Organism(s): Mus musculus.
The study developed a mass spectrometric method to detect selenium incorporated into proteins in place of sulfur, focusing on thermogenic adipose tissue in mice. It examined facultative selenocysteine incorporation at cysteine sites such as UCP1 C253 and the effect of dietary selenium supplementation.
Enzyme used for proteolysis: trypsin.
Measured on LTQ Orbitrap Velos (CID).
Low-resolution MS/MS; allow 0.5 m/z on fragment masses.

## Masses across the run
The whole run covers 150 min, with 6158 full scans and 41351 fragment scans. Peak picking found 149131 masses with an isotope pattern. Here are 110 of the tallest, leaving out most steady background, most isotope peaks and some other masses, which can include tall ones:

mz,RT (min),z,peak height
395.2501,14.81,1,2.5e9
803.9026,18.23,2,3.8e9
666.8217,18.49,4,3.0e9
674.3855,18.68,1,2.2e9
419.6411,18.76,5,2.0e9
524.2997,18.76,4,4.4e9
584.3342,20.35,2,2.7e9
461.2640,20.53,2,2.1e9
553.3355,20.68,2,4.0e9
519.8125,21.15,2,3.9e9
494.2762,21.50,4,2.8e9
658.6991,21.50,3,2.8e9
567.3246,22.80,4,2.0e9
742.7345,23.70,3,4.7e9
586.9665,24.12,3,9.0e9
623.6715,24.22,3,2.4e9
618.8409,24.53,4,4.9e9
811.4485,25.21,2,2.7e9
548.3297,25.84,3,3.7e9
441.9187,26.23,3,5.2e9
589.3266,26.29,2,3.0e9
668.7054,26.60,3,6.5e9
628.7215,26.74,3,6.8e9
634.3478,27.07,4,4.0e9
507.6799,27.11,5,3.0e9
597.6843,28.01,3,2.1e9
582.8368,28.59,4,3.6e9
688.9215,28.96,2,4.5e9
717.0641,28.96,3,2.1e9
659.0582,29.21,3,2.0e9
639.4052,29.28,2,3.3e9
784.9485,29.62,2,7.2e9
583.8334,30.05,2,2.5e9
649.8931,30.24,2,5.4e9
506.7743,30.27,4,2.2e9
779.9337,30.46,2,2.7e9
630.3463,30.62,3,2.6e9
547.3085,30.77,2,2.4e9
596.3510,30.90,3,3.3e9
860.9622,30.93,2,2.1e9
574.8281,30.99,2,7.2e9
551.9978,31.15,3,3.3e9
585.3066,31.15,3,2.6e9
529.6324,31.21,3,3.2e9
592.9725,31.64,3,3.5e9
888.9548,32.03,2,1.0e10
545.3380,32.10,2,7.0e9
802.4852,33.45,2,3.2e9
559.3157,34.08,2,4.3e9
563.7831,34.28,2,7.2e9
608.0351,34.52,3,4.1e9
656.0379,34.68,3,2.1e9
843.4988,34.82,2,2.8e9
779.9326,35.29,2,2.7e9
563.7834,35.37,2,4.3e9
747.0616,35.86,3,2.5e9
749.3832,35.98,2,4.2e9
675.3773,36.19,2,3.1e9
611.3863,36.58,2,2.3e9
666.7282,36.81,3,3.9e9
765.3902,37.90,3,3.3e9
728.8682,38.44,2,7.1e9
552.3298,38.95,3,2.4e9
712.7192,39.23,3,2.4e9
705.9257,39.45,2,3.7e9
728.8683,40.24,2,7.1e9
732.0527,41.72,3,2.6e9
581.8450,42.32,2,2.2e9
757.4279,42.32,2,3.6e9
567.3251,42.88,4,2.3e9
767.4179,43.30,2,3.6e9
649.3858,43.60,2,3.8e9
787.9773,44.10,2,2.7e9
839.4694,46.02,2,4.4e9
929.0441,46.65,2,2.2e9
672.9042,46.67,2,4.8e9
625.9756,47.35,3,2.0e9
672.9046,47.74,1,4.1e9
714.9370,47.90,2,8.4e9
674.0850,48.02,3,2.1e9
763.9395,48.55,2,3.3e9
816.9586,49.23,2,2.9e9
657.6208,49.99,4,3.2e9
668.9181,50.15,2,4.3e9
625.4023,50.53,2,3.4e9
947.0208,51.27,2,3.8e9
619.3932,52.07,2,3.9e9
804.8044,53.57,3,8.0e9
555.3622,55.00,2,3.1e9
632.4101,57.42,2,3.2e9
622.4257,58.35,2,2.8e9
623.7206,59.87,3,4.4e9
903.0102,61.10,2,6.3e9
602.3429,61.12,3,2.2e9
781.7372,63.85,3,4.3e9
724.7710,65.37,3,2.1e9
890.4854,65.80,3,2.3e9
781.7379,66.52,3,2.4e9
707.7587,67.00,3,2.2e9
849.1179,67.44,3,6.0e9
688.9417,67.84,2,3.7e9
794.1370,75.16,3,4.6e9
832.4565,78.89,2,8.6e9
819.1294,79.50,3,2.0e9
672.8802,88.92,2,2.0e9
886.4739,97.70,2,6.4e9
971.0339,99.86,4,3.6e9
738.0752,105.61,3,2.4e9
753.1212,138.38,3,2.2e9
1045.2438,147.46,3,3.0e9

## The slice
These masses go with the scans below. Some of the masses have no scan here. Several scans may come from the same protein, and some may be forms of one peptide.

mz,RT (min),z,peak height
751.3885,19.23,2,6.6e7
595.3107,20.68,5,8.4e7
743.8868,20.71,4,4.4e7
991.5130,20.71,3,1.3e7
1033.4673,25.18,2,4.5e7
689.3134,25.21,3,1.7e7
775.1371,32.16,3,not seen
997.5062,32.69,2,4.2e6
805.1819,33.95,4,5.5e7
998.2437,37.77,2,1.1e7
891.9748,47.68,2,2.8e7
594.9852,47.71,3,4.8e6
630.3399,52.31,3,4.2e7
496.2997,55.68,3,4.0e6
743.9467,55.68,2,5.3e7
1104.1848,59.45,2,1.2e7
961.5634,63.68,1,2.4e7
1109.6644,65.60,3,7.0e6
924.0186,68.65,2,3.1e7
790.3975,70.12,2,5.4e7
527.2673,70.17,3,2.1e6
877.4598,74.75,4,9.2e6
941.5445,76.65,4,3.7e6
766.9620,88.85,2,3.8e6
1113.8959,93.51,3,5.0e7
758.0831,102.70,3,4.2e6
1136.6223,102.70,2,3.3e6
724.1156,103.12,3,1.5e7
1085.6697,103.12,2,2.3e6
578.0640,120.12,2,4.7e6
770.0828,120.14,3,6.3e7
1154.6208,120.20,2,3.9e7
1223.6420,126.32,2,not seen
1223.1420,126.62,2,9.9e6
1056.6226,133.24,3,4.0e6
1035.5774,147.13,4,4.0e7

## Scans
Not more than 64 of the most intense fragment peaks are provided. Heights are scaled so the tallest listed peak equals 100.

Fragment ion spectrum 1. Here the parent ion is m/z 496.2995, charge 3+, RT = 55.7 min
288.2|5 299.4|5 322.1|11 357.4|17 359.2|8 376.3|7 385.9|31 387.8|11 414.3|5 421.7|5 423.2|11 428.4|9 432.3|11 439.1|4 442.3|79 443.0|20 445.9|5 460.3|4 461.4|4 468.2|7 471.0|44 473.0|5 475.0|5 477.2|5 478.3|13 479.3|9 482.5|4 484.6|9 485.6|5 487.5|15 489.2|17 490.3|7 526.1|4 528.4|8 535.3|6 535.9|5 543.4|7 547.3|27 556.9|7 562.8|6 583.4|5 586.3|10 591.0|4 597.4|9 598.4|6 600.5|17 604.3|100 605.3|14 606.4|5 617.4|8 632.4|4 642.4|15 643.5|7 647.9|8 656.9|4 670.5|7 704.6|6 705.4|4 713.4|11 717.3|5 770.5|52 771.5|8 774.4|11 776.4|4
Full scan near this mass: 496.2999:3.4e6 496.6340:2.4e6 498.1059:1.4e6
Sequence: [TMT6plex]-SLIVAGLGDGSIR
Confidence: secure
Close rivals: none close
Fragment annotation: 604.3 y6, 442.3 b7(2+), 770.5 b6, 471.0 b8(2+), 385.9 b6(2+), 547.3 y5, 600.5 b11(2+), 642.4 b4, 605.3 y6 13C, 432.3 y4, 774.4 y8, 387.8 y8(2+), 423.2 y9(2+), 713.4 b5, 586.3 y12(2+) or y6-H2O, 528.4 b9(2+), 647.9 b12-H2O(2+), 359.2 y7(2+), 771.5 b6 13C, 543.4 b3, 643.5 b4 13C, 717.3 y7, 288.2 y2

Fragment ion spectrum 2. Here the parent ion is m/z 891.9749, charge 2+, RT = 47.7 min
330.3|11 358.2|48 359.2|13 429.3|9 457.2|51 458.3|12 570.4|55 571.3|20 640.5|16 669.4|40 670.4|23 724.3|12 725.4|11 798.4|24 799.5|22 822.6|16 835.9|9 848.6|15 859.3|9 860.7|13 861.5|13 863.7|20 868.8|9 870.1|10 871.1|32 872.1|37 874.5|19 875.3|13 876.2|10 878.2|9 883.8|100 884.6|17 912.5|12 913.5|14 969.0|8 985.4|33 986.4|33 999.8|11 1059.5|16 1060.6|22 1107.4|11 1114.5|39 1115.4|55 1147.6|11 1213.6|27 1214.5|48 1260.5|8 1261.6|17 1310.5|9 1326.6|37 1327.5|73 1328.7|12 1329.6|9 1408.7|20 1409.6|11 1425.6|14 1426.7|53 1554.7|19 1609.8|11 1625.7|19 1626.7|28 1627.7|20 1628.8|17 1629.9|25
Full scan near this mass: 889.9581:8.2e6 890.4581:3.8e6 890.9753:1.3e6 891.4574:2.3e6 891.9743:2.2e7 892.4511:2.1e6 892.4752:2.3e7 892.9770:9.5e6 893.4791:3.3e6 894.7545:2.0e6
Sequence: [TMT6plex]-QVLVENFSNFSNR
Confidence: secure
Close rivals: none close
Fragment annotation: 883.8 prec-NH3(2+), 570.4 b3, 457.2 b2, 358.2 b1, 669.4 b4, 1114.5 y9, 1326.6 y11, 985.4 y8, 1213.6 y10, 798.4 b5, 670.4 b4 13C, 571.3 b3 13C, 1408.7 y12-NH3, 1059.5 b7, 1425.6 y12, 359.2 b1 13C, 724.3 y6, 458.3 b2 13C, 912.5 b6, 330.3 a1, 1409.6 y12-NH3 13C, 429.3 a2

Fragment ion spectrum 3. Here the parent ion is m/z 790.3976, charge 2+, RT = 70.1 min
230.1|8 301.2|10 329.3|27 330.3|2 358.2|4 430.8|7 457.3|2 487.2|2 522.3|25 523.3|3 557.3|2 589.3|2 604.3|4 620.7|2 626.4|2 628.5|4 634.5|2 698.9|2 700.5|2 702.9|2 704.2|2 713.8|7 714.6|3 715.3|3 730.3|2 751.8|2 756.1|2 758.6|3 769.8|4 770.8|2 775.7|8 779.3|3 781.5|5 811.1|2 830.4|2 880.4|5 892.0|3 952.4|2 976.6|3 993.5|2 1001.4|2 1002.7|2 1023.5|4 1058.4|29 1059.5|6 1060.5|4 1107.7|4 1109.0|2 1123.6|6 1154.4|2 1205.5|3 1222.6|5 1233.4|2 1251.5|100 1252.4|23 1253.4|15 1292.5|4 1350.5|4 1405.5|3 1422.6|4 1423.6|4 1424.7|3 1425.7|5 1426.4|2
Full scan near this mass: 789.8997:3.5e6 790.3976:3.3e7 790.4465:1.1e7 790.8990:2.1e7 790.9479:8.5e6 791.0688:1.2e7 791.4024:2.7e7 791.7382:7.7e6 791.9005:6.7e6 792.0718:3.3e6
Sequence: [TMT6plex]-VPMASC[Nethylmaleimide]DFSIR
Confidence: secure
Close rivals: none close
Fragment annotation: 1251.5 y10, 1058.4 b7, 329.3 b1, 522.3 y4, 1252.4 y10 13C, 301.2 a1, 1059.5 b7 13C, 781.5 prec-H2O(2+), 1023.5 y8, 1292.5 b9, 628.5 b4, 358.2 y3-NH3, 1405.5 b10, 523.3 y4 13C, 1205.5 b8, 715.3 b5, 626.4 y10(2+), 1154.4 y9, 557.3 b3

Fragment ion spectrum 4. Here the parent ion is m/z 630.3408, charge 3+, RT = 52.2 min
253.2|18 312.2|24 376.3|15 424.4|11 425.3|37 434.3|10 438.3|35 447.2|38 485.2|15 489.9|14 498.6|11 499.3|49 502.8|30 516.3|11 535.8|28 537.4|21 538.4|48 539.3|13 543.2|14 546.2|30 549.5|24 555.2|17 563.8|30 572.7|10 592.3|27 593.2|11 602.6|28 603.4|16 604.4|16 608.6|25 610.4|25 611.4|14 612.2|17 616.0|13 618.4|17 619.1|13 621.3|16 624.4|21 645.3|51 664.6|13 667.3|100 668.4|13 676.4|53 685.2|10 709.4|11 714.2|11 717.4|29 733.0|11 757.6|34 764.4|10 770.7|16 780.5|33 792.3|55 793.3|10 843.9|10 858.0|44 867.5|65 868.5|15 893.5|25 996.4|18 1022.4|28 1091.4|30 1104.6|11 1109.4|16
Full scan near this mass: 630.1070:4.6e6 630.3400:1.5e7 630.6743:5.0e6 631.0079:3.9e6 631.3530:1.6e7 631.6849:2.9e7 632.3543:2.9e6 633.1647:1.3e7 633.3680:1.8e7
Sequence: [TMT6plex]-NATEFTESLELLHR
Confidence: secure
Close rivals: none close
Fragment annotation: 667.3 y5, 867.5 y7, 792.3 b5, 676.4 b10(2+), 645.3 b4, 538.4 y4, 858.0 b13(2+), 447.2 b6(2+), 425.3 y3, 780.5 y6, 502.8 b7-H2O(2+), 1022.4 b7, 893.5 b6, 312.2 y2, 549.5 y9(2+), 624.4 prec-H2O(3+), 996.4 y8, 555.2 b8(2+), 868.5 y7 13C, 539.3 y4 13C, 668.4 y5 13C, 733.0 b11(2+), 516.3 b3, 793.3 b5 13C, 764.4 a5 or y13-H2O(2+), 434.3 y7(2+)

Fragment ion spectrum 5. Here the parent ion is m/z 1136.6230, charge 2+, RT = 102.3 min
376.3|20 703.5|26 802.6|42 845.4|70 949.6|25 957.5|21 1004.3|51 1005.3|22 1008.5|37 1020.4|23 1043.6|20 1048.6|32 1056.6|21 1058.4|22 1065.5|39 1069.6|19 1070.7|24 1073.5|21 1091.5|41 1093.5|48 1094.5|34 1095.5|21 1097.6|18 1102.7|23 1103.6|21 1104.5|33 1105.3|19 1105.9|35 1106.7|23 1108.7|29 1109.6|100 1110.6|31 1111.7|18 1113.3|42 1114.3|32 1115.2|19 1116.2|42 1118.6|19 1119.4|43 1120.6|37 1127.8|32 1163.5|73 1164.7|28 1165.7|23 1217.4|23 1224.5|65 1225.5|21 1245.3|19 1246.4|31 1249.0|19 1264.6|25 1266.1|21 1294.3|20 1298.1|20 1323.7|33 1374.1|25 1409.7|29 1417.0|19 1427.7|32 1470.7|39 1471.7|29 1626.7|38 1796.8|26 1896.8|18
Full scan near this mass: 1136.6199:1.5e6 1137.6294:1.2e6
Sequence: [TMT6plex]-FVGLGVFVDTYPNEEK[TMT6plex]
Confidence: secure
Close rivals: none close
Fragment annotation: 1109.6 y7, 1163.5 b9, 845.4 y5, 1224.5 y8, 802.6 b6, 1470.7 y10, 1626.7 y12, 1008.5 y6, 1323.7 y9, 1048.6 b8, 1427.7 b11, 1127.8 prec-H2O(2+), 1110.6 y7 13C, 1409.7 b11-H2O, 1471.7 y10 13C, 1164.7 b9 13C, 703.5 b5, 1796.8 y14, 949.6 b7, 1264.6 b10, 1225.5 y8 13C, 376.3 y1, 1896.8 b15

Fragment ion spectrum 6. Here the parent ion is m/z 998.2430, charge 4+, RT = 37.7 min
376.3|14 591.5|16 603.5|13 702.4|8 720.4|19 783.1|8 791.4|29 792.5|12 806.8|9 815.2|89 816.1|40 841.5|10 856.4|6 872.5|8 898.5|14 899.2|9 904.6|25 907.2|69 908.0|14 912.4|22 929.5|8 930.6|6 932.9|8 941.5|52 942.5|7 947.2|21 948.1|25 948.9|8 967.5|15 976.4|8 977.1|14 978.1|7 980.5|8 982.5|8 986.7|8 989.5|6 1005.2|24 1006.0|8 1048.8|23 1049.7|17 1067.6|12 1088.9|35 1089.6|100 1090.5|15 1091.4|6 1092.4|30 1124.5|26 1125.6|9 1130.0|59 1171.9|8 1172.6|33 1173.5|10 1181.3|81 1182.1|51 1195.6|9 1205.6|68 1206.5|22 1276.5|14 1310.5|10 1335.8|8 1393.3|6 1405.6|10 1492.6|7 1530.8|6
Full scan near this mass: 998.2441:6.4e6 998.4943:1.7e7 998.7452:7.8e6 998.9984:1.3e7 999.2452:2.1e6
Sequence: [TMT6plex]-EEAQAGEQDLNHEAAADPAPSPPNDFQNNVQVK[TMT6plex] via the M+1 peak
Confidence: outside chance
Close rivals: [TMT6plex]-EEAQAGEQDLN[Deamidated]HEAAADPAPSPPNDFQNNVQVK[TMT6plex] [outside chance]; [TMT6plex]-EEAQ[Deamidated]AGEQDLNHEAAADPAPSPPNDFQNNVQVK[TMT6plex] [outside chance]; [TMT6plex]-EEAQAGEQ[Deamidated]DLNHEAAADPAPSPPNDFQNNVQVK[TMT6plex] [outside chance]
Fragment annotation (top candidate): 815.2 b6, 1181.3 b21(2+), 907.2 y14(2+), 1205.6 y8, 816.1 b6 13C, 1088.9 b19(2+), 1005.2 b17(2+), 1048.8 y17(2+), 912.4 y6-H2O or b15(2+), 1206.5 y8 13C, 947.2 b16(2+), 376.3 y1, 603.5 y8(2+) or y3, 1171.9 b21-H2O(2+), 702.4 y4

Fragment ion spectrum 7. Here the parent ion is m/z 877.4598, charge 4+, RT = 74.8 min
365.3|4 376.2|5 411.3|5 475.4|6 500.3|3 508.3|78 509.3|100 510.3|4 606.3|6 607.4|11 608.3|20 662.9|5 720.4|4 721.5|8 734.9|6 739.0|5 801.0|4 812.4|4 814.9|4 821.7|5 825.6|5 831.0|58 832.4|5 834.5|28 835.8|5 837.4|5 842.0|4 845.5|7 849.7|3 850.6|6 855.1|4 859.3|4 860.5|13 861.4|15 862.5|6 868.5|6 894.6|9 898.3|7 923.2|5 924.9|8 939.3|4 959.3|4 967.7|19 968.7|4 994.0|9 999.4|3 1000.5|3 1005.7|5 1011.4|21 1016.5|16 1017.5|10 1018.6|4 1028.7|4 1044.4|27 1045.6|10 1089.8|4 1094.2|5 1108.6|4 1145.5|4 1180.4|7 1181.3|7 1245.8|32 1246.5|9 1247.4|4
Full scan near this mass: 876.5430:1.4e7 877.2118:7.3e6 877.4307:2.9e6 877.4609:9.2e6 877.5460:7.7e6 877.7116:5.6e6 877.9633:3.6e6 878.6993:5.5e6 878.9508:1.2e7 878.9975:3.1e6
Sequence: unknown

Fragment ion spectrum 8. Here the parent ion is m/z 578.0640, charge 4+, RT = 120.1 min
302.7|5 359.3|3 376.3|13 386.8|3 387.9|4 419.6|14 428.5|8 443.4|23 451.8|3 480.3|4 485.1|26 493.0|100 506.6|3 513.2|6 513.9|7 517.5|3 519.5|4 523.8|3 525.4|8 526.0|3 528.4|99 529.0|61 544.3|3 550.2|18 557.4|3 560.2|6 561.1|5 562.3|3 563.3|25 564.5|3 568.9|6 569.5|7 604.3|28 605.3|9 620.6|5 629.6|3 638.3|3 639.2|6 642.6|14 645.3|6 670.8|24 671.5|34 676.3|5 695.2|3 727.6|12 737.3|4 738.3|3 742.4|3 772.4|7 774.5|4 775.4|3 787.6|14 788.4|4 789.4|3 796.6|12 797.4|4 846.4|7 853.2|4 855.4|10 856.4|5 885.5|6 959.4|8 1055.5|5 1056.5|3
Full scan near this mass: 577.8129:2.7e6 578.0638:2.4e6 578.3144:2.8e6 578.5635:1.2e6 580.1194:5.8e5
Sequence: [TMT6plex]-GWAPTLIGYSMQGLC[Nethylmaleimide]K[TMT6plex] via the M+1 peak
Confidence: secure
Close rivals: none close
Fragment annotation: 604.3 y2, 485.1 b7(2+), 670.8 y9(2+), 642.6 y8(2+), 787.6 b13-H2O(2+), 376.3 y1, 796.6 b13(2+), 727.6 y10(2+), 855.4 b6, 605.3 y2 13C, 856.4 b6 13C, 774.5 y4, 742.4 b5, 775.4 y4 13C, 544.3 b3

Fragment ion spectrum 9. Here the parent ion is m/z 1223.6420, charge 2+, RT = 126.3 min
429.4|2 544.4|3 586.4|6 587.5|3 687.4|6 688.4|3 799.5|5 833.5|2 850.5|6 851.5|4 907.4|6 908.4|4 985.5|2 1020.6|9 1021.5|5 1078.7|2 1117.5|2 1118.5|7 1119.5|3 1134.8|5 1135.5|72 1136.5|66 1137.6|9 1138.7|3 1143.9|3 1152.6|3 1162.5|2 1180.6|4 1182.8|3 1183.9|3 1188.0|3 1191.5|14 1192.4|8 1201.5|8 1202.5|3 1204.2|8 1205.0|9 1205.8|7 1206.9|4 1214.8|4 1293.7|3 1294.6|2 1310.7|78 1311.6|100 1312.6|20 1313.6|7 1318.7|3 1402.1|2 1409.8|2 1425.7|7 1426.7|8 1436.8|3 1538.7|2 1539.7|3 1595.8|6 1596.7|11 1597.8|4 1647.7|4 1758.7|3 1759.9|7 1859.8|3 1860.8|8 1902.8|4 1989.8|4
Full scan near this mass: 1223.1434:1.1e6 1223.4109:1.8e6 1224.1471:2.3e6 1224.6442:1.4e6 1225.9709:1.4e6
Sequence: [TMT6plex]-NLETYGLDPC[Nethylmaleimide]SVAAILQQR via the M+1 peak
Confidence: probable
Close rivals: none close
Fragment annotation: 1310.7 y11, 1135.5 b8, 1136.5 b8 13C, 1020.6 b7, 1118.5 b8-NH3, 1425.7 y12, 586.4 b3, 850.5 b5, 1595.8 y14, 687.4 b4, 907.4 b6, 1021.5 b7 13C, 799.5 y7, 851.5 b5 13C, 908.4 b6 13C, 587.5 b3 13C, 1293.7 y11-NH3, 1119.5 b8-NH3 13C, 688.4 b4 13C, 544.4 y4, 1294.6 y11-NH3 13C, 1117.5 b8-H2O, 985.5 y9, 429.4 a2, 833.5 b5-NH3

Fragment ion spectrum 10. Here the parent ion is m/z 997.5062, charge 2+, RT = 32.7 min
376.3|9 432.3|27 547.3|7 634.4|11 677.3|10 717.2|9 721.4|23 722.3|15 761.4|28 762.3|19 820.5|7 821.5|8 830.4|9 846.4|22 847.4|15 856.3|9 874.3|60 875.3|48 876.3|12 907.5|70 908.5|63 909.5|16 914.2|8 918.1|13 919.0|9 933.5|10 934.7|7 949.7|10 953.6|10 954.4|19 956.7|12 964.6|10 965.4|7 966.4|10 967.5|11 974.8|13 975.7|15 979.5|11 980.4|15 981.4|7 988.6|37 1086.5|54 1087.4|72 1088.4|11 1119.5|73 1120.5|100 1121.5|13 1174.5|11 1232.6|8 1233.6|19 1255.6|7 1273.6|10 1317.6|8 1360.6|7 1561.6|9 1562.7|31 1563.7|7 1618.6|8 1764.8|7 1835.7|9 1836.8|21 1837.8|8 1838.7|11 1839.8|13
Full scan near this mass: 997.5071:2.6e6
Sequence: [TMT6plex]-SDC[Nethylmaleimide]TLPDSVSSGNK[TMT6plex] via the M+1 peak
Confidence: secure
Close rivals: none close
Fragment annotation: 1119.5 y9, 907.5 y7, 874.3 b5, 1086.5 b7, 761.4 b4, 432.3 b2, 721.4 y5, 846.4 a5, 954.4 b6-NH3, 634.4 y4, 953.6 b6-H2O, 856.3 b5-H2O, 376.3 y1, 1232.6 y10, 820.5 y6, 547.3 y3, 1255.6 b9-NH3

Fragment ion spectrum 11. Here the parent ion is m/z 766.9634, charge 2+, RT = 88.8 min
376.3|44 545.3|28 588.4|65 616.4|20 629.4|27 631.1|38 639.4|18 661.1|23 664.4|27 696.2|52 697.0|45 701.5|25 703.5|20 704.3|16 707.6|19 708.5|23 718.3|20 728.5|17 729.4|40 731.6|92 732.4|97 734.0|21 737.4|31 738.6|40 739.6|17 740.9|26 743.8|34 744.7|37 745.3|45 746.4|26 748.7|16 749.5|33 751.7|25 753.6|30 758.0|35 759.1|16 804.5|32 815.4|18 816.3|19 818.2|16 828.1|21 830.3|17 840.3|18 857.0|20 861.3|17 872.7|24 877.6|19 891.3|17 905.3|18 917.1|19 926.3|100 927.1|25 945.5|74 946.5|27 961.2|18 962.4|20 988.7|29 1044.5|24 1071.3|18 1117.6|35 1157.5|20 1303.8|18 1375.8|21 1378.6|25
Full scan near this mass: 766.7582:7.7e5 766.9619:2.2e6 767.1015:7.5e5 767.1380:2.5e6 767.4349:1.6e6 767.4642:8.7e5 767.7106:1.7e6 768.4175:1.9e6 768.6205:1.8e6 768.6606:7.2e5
Sequence: [TMT6plex]-WEALTDVLK[TMT6plex]
Confidence: secure
Close rivals: none close
Fragment annotation: 945.5 b6, 588.4 y3 or a3, 376.3 y1, 729.4 b4, 758.0 prec-H2O(2+), 1117.6 y8, 804.5 y5, 988.7 y7, 545.3 b2, 946.5 b6 13C, 1044.5 b7, 703.5 y4, 616.4 b3, 830.3 b5

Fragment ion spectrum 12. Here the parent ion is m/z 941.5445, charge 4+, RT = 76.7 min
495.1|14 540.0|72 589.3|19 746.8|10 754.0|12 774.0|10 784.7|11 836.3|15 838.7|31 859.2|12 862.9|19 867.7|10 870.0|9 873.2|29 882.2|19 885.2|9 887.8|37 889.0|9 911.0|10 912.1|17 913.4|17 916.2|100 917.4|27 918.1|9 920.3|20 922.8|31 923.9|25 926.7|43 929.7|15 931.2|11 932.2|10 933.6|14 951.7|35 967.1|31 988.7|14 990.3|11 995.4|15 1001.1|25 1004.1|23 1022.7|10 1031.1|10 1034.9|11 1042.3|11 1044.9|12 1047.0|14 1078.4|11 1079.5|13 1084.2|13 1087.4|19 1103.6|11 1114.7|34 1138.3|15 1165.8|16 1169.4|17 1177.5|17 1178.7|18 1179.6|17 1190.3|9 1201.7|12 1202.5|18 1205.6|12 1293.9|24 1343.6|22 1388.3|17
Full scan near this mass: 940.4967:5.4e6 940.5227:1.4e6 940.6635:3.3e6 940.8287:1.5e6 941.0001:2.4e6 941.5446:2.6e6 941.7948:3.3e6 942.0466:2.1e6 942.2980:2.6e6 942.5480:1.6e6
Sequence: [TMT6plex]-TK[TMT6plex]FQDVPSAGGESVAGGGTVATALDK[TMT6plex]VVGK[TMT6plex]
Confidence: probable
Close rivals: none close
Fragment annotation: 916.2 y15(2+), 540.0 b5(2+), 887.8 y14(2+), 951.7 y16(2+), 838.7 b12(2+), 967.1 b15(2+), 1001.1 y17(2+), 1293.9 y24(2+), 1343.6 y25(2+), 589.3 b6(2+), 882.2 b13(2+), 1177.5 b6, 1388.3 b25(2+), 995.4 b16(2+), 495.1 y5(2+), 988.7 y5, 859.2 y13(2+), 1044.9 y18(2+), 1201.7 y22(2+), 1103.6 y6 or b19(2+), 774.0 b11(2+)

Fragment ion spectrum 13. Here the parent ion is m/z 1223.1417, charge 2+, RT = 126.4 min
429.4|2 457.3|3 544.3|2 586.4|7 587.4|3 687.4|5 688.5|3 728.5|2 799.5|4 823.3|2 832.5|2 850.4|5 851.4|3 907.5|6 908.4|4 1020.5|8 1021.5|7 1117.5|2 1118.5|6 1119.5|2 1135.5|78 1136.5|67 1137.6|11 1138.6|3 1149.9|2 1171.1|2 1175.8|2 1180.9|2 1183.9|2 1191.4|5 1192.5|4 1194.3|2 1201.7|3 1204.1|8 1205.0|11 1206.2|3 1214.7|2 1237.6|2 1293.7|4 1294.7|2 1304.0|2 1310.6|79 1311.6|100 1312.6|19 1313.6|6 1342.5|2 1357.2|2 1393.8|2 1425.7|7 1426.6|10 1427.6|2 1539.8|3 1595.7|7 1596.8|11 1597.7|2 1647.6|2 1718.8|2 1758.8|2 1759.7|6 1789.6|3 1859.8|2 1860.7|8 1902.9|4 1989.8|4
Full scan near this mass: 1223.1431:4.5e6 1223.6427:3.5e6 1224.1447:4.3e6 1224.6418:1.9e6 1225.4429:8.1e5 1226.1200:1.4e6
Sequence: [TMT6plex]-NLETYGLDPC[Nethylmaleimide]SVAAILQQR
Confidence: secure
Close rivals: none close
Fragment annotation: 1310.6 y11, 1135.5 b8, 1136.5 b8 13C, 1020.5 b7, 1425.7 y12, 1595.7 y14, 586.4 b3, 1118.5 b8-NH3, 907.5 b6, 687.4 b4, 850.4 b5, 908.4 b6 13C, 1293.7 y11-NH3, 799.5 y7, 587.4 b3 13C, 851.4 b5 13C, 457.3 b2, 688.5 b4 13C, 1294.7 y11-NH3 13C, 1859.8 y16, 1119.5 b8-NH3 13C, 728.5 y6, 832.5 b5-H2O, 1117.5 b8-H2O, 429.4 a2, 544.3 y4

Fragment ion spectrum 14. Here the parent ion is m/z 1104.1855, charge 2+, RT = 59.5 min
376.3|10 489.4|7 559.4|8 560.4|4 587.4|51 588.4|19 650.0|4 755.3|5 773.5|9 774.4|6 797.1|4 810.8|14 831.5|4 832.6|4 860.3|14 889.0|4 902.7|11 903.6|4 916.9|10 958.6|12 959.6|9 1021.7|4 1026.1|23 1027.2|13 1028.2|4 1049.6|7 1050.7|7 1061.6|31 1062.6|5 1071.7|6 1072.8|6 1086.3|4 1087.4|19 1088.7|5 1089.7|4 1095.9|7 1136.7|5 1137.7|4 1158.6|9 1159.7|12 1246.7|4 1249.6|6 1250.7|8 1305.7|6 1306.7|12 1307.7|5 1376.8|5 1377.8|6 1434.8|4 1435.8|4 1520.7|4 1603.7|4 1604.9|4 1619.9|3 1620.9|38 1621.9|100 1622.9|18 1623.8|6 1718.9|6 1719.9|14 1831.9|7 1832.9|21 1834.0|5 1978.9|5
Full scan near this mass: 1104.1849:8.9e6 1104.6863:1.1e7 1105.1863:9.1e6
Sequence: [TMT6plex]-K[TMT6plex]PFAFSLGQGQVIK[TMT6plex]
Confidence: secure
Close rivals: none close
Fragment annotation: 587.4 b1, 1620.9 y13, 588.4 y3, 810.8 y13(2+) or b11(2+), 860.3 b12(2+), 958.6 y7, 1306.7 b8, 902.7 b4, 376.3 y1, 959.6 y7 13C, 1158.6 y9, 773.5 y5, 559.4 a1, 489.4 y2, 1049.6 b5, 1718.9 b12, 1305.7 y10, 1071.7 y8, 1249.6 b7, 1307.7 b8 13C, 1136.7 b6, 1376.8 y11, 1021.7 a5, 831.5 b3, 1435.8 b9 13C, 1434.8 b9, 903.6 b4 13C, 1137.7 b6 13C, 1619.9 b11

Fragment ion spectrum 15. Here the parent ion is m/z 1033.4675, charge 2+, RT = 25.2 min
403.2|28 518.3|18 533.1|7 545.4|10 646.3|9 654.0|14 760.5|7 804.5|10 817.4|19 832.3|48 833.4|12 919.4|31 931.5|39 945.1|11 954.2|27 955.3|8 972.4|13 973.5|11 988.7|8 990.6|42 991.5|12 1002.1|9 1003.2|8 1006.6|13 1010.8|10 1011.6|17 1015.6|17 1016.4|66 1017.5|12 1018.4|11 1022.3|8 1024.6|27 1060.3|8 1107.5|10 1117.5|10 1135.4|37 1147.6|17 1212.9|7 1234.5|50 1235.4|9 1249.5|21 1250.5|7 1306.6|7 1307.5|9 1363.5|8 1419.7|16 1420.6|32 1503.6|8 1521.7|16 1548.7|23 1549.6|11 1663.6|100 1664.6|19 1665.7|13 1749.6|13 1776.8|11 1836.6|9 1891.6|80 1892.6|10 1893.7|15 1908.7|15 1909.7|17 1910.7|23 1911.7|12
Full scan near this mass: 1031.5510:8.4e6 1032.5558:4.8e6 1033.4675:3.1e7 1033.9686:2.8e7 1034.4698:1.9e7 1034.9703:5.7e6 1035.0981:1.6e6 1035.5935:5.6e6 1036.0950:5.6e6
Sequence: [TMT6plex]-SC[Nethylmaleimide]TGESSENGLEDIDR
Confidence: secure
Close rivals: none close
Fragment annotation: 1663.6 b13, 1891.6 b15, 1234.5 y11, 832.3 b5, 931.5 y8, 1135.4 b8, 1420.6 y13, 919.4 b6, 403.2 y3, 1024.6 prec-H2O(2+), 1548.7 b12, 1249.5 b9, 1664.6 b13 13C, 817.4 y7, 518.3 y4, 1147.6 y10, 1419.7 b11, 1521.7 y14, 1006.6 b7, 1749.6 y15, 833.4 b5 13C, 1776.8 b14, 1549.6 b12 13C, 1892.6 b15 13C, 804.5 a5, 1117.5 b8-H2O, 545.4 b2, 1107.5 a8, 1235.4 y11 13C, 646.3 b3, 1363.5 y12, 1503.6 y14-H2O, 760.5 y6, 1306.6 b10, 1250.5 b9 13C

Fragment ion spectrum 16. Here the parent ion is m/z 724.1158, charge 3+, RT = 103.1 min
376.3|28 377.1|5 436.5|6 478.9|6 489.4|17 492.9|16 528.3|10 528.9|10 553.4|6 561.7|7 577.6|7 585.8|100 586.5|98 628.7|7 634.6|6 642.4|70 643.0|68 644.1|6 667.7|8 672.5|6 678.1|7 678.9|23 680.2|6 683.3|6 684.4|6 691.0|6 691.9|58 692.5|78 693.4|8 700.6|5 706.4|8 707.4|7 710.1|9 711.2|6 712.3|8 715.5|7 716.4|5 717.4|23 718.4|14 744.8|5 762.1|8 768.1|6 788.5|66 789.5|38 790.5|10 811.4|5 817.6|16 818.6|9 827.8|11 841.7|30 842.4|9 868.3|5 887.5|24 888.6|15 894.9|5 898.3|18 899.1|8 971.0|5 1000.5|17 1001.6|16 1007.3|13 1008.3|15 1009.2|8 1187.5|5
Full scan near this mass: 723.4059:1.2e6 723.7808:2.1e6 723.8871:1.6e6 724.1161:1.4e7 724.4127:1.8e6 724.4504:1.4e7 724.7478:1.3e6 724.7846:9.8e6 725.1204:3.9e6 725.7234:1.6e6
Sequence: [TMT6plex]-K[TMT6plex]LNGLADLVAC[Nethylmaleimide]IK[TMT6plex]
Confidence: secure
Close rivals: none close
Fragment annotation: 585.8 b7(2+), 642.4 b8(2+), 788.5 y4, 691.9 b9(2+), 789.5 y4 13C, 841.7 b11(2+), 376.3 y1, 887.5 y5, 717.4 y3, 678.9 y10(2+), 898.3 b12(2+), 489.4 y2, 1000.5 y6, 492.9 b5(2+), 888.6 y5 13C, 528.3 b6(2+), 672.5 a2, 700.6 b2, 377.1 y1 13C

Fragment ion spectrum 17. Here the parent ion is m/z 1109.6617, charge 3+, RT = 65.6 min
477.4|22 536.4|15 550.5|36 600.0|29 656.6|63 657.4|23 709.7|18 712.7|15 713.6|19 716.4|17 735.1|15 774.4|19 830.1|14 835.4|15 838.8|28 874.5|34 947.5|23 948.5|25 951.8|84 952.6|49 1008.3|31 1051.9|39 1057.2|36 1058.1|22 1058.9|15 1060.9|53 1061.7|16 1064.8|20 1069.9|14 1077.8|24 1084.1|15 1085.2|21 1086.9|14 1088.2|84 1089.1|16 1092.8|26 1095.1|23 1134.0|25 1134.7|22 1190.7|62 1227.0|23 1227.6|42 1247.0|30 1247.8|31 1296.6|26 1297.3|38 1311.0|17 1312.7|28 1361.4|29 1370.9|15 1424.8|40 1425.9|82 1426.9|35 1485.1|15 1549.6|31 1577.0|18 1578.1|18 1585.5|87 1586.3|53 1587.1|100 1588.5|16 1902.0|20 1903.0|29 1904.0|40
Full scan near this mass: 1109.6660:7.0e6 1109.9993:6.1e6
Sequence: not identified

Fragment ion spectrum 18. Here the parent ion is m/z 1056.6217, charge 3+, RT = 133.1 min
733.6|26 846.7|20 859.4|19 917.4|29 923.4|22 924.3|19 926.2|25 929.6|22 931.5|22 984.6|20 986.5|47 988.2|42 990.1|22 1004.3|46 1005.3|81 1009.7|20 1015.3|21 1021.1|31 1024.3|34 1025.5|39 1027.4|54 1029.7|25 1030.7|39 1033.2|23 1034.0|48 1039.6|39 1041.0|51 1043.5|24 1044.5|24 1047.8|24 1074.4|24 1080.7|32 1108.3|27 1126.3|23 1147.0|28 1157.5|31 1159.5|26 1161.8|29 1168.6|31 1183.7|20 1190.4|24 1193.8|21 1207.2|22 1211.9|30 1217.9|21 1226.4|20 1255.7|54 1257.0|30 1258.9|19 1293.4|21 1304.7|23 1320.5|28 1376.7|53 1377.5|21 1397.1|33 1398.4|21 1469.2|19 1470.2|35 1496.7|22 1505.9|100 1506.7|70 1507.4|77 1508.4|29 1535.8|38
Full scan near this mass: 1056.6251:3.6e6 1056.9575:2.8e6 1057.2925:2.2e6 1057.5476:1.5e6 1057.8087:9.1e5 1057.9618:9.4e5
Sequence: [TMT6plex]-ADLEMQIESLK[TMT6plex]EELAYLK[TMT6plex]K[TMT6plex]
Confidence: secure
Close rivals: none close
Fragment annotation: 1005.3 y11(2+), 1255.7 y15(2+), 1376.7 y17(2+), 988.2 b13(2+), 1030.7 b7, 1397.1 b18(2+), 1080.7 y5, 917.4 b6, 1161.8 b16(2+), 1320.5 y16(2+), 733.6 y2, 1159.5 b8, 1190.4 y14(2+), 1044.5 b14(2+), 1126.3 y13(2+), 923.4 b12(2+), 1193.8 y6, 846.7 y3, 1009.7 y4, 859.4 b11(2+)

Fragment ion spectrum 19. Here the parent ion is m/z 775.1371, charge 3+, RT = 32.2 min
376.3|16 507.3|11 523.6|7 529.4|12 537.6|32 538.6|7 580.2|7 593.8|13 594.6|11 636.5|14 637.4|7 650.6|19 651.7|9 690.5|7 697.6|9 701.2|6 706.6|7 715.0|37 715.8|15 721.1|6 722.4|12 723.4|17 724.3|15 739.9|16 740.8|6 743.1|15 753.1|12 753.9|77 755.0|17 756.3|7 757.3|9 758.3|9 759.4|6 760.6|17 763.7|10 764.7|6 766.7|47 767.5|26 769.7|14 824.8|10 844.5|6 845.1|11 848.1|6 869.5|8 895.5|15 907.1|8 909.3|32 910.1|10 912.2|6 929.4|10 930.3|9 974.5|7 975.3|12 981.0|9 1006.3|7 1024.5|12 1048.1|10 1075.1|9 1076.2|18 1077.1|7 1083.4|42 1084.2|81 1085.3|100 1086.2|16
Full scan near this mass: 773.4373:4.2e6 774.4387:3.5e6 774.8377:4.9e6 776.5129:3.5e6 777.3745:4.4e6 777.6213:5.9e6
Sequence: [TMT6plex]-K[TMT6plex]K[TMT6plex]EIIEQMEMK[TMT6plex]
Confidence: secure
Close rivals: none close
Fragment annotation: 715.0 b6(2+), 909.3 b9(2+), 537.6 b3(2+), 767.5 y4, 650.6 b5(2+), 376.3 y1, 895.5 y5, 636.5 y3, 593.8 b4(2+), 1024.5 y6, 507.3 y2, 637.4 y3 13C, 974.5 b10(2+), 690.5 y9(2+), 844.5 b8(2+)

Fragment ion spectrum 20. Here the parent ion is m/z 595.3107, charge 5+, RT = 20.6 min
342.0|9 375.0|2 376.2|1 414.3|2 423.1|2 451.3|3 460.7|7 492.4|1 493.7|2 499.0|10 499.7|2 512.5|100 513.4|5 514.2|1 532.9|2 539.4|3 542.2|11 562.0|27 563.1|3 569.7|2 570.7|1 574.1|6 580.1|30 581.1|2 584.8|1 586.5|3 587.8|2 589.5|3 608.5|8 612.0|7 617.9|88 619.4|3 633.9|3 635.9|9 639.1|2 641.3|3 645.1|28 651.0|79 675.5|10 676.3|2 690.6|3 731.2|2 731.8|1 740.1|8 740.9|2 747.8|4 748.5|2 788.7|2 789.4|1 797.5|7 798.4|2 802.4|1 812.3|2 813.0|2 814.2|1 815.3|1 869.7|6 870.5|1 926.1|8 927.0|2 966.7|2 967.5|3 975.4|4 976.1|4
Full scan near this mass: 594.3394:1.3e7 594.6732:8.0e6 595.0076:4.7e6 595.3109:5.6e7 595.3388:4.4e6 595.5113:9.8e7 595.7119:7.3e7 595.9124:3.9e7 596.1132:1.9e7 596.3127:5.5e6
Sequence: [TMT6plex]-AREDHQGENLDENLVPVAAAEGRPR
Confidence: secure
Close rivals: none close
Fragment annotation: 512.5 b7(2+) or y10(2+), 617.9 b14(3+), 651.0 y18(3+) or b15(3+), 580.1 b13(3+), 562.0 y11(2+), 542.2 b12(3+), 675.5 y13(2+), 740.1 y14(2+), 926.1 b14(2+), 797.5 y15(2+), 869.7 b13(2+), 633.9 b9(2+), 586.5 b3, 414.3 y8(2+)

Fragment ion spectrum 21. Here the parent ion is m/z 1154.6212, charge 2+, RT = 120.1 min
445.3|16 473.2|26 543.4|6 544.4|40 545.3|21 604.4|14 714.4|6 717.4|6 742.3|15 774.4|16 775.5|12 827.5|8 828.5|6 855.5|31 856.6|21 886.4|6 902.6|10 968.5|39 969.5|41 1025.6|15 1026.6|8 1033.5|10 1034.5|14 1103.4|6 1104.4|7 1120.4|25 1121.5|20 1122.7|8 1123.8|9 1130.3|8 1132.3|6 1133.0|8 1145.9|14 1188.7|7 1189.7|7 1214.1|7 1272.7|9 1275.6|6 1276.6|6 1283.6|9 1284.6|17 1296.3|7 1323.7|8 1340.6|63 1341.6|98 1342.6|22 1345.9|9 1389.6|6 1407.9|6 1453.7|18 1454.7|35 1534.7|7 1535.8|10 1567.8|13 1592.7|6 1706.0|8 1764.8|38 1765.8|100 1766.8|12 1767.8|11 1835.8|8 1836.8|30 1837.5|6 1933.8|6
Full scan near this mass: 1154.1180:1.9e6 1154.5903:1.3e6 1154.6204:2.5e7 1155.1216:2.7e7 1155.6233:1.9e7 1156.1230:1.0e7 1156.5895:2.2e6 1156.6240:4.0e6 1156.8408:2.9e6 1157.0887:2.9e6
Sequence: [TMT6plex]-GWAPTLIGYSMQGLC[Nethylmaleimide]K[TMT6plex]
Confidence: secure
Close rivals: none close
Fragment annotation: 1340.6 y9, 544.4 b3, 968.5 b7, 1764.8 y13, 855.5 b6, 473.2 b2, 1120.4 y7, 856.6 b6 13C, 1121.5 y7 13C, 1453.7 y10, 774.4 y4, 445.3 a2, 1025.6 b8, 742.3 b5, 604.4 y2, 902.6 y5, 1033.5 y6, 1283.6 y8, 1323.7 y9-NH3, 1835.8 y14, 1026.6 b8 13C, 827.5 a6, 1188.7 b9, 1534.7 b12, 1275.6 b10, 714.4 a5, 1103.4 y7-NH3, 717.4 y3, 1276.6 b10 13C

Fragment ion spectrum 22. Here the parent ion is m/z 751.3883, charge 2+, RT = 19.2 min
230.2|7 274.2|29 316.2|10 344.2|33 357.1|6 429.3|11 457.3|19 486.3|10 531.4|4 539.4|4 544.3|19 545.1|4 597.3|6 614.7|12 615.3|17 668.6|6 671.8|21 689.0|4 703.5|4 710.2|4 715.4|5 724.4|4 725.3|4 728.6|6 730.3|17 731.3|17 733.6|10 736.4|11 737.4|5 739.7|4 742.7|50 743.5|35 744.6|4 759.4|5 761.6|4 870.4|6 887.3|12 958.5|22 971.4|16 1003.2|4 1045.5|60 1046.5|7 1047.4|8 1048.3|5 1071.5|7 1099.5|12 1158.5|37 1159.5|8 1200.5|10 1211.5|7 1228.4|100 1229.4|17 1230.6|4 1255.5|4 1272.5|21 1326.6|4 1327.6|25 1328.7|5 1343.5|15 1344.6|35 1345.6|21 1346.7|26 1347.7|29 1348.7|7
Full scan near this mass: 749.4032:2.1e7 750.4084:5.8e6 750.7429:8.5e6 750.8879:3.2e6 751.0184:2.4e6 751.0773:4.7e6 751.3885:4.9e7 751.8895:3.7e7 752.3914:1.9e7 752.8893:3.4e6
Sequence: [TMT6plex]-NLSAQC[Nethylmaleimide]QEVR
Confidence: secure
Close rivals: none close
Fragment annotation: 1228.4 b8, 1045.5 y8, 742.7 prec-H2O(2+), 1158.5 y9, 344.2 b1, 274.2 y2, 1327.6 b9, 958.5 y7, 544.3 b3, 457.3 b2, 1229.4 b8 13C, 615.3 b4, 971.4 b6, 1099.5 b7, 887.3 y6, 429.3 a2, 1200.5 a8, 316.2 a1, 1159.5 y9 13C, 1071.5 a7, 1046.5 y8 13C, 1211.5 b8-NH3, 870.4 y6-NH3, 597.3 b4-H2O, 715.4 a5, 1328.7 b9 13C, 759.4 y5, 725.3 b5-H2O, 545.1 b3 13C, 531.4 y4

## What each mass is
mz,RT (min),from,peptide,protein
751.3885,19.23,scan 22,[TMT6plex]-NLSAQC[Nethylmaleimide]QEVR,Arhgef7
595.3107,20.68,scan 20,[TMT6plex]-AREDHQGENLDENLVPVAAAEGRPR,Amfr
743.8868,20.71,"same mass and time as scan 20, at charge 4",[TMT6plex]-AREDHQGENLDENLVPVAAAEGRPR,Amfr
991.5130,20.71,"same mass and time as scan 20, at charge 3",[TMT6plex]-AREDHQGENLDENLVPVAAAEGRPR,Amfr
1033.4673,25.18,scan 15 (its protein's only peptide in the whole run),[TMT6plex]-SC[Nethylmaleimide]TGESSENGLEDIDR,Tcf25 (rests on one peptide)
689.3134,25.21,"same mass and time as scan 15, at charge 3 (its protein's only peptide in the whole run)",[TMT6plex]-SC[Nethylmaleimide]TGESSENGLEDIDR,Tcf25 (rests on one peptide)
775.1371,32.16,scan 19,[TMT6plex]-K[TMT6plex]K[TMT6plex]EIIEQMEMK[TMT6plex],Exoc5
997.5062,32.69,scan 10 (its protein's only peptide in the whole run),[TMT6plex]-SDC[Nethylmaleimide]TLPDSVSSGNK[TMT6plex] via the M+1 peak,Tcf25 (rests on one peptide)
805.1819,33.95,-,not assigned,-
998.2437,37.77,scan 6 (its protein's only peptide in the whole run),[TMT6plex]-EEAQAGEQDLNHEAAADPAPSPPNDFQNNVQVK[TMT6plex] via the M+1 peak (modification uncertain),Os9 (rests on one peptide)
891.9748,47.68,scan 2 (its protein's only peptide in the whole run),[TMT6plex]-QVLVENFSNFSNR,Tbxas1 (rests on one peptide)
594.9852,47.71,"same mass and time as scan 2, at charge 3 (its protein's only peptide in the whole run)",[TMT6plex]-QVLVENFSNFSNR,Tbxas1 (rests on one peptide)
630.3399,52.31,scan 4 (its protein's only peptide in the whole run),[TMT6plex]-NATEFTESLELLHR,Pex1 (rests on one peptide)
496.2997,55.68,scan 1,[TMT6plex]-SLIVAGLGDGSIR,Rptor
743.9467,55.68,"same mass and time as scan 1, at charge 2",[TMT6plex]-SLIVAGLGDGSIR,Rptor
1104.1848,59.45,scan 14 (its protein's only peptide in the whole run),[TMT6plex]-K[TMT6plex]PFAFSLGQGQVIK[TMT6plex],Fkbp5 (rests on one peptide)
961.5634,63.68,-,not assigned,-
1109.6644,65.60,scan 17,not assigned,-
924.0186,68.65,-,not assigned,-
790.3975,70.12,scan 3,[TMT6plex]-VPMASC[Nethylmaleimide]DFSIR,Gba1
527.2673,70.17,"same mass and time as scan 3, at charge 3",[TMT6plex]-VPMASC[Nethylmaleimide]DFSIR,Gba1
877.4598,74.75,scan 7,not assigned,-
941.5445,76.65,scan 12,[TMT6plex]-TK[TMT6plex]FQDVPSAGGESVAGGGTVATALDK[TMT6plex]VVGK[TMT6plex],Cast
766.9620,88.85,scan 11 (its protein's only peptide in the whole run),[TMT6plex]-WEALTDVLK[TMT6plex],Ercc4 (rests on one peptide)
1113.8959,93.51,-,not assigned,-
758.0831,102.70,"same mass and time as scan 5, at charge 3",[TMT6plex]-FVGLGVFVDTYPNEEK[TMT6plex],Lman2l
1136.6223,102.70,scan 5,[TMT6plex]-FVGLGVFVDTYPNEEK[TMT6plex],Lman2l
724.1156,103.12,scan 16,[TMT6plex]-K[TMT6plex]LNGLADLVAC[Nethylmaleimide]IK[TMT6plex],Prepl
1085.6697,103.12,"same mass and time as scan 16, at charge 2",[TMT6plex]-K[TMT6plex]LNGLADLVAC[Nethylmaleimide]IK[TMT6plex],Prepl
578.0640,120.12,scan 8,[TMT6plex]-GWAPTLIGYSMQGLC[Nethylmaleimide]K[TMT6plex] via the M+1 peak,Slc25a3
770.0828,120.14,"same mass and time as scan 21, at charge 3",[TMT6plex]-GWAPTLIGYSMQGLC[Nethylmaleimide]K[TMT6plex],Slc25a3
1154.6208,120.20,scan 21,[TMT6plex]-GWAPTLIGYSMQGLC[Nethylmaleimide]K[TMT6plex],Slc25a3
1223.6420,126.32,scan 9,[TMT6plex]-NLETYGLDPC[Nethylmaleimide]SVAAILQQR via the M+1 peak,Eif2d
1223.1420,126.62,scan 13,[TMT6plex]-NLETYGLDPC[Nethylmaleimide]SVAAILQQR,Eif2d
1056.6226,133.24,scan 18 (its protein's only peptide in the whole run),[TMT6plex]-ADLEMQIESLK[TMT6plex]EELAYLK[TMT6plex]K[TMT6plex],Krt14 (or a close relative) (rests on one peptide)
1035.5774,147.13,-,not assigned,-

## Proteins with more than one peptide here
- Scans 10 and 15: 2 peptides of Ribosome quality control complex subunit TCF25 (Tcf25, Q8R3L2). These scans cover residues 81-94 and 137-152 of its 676 residues.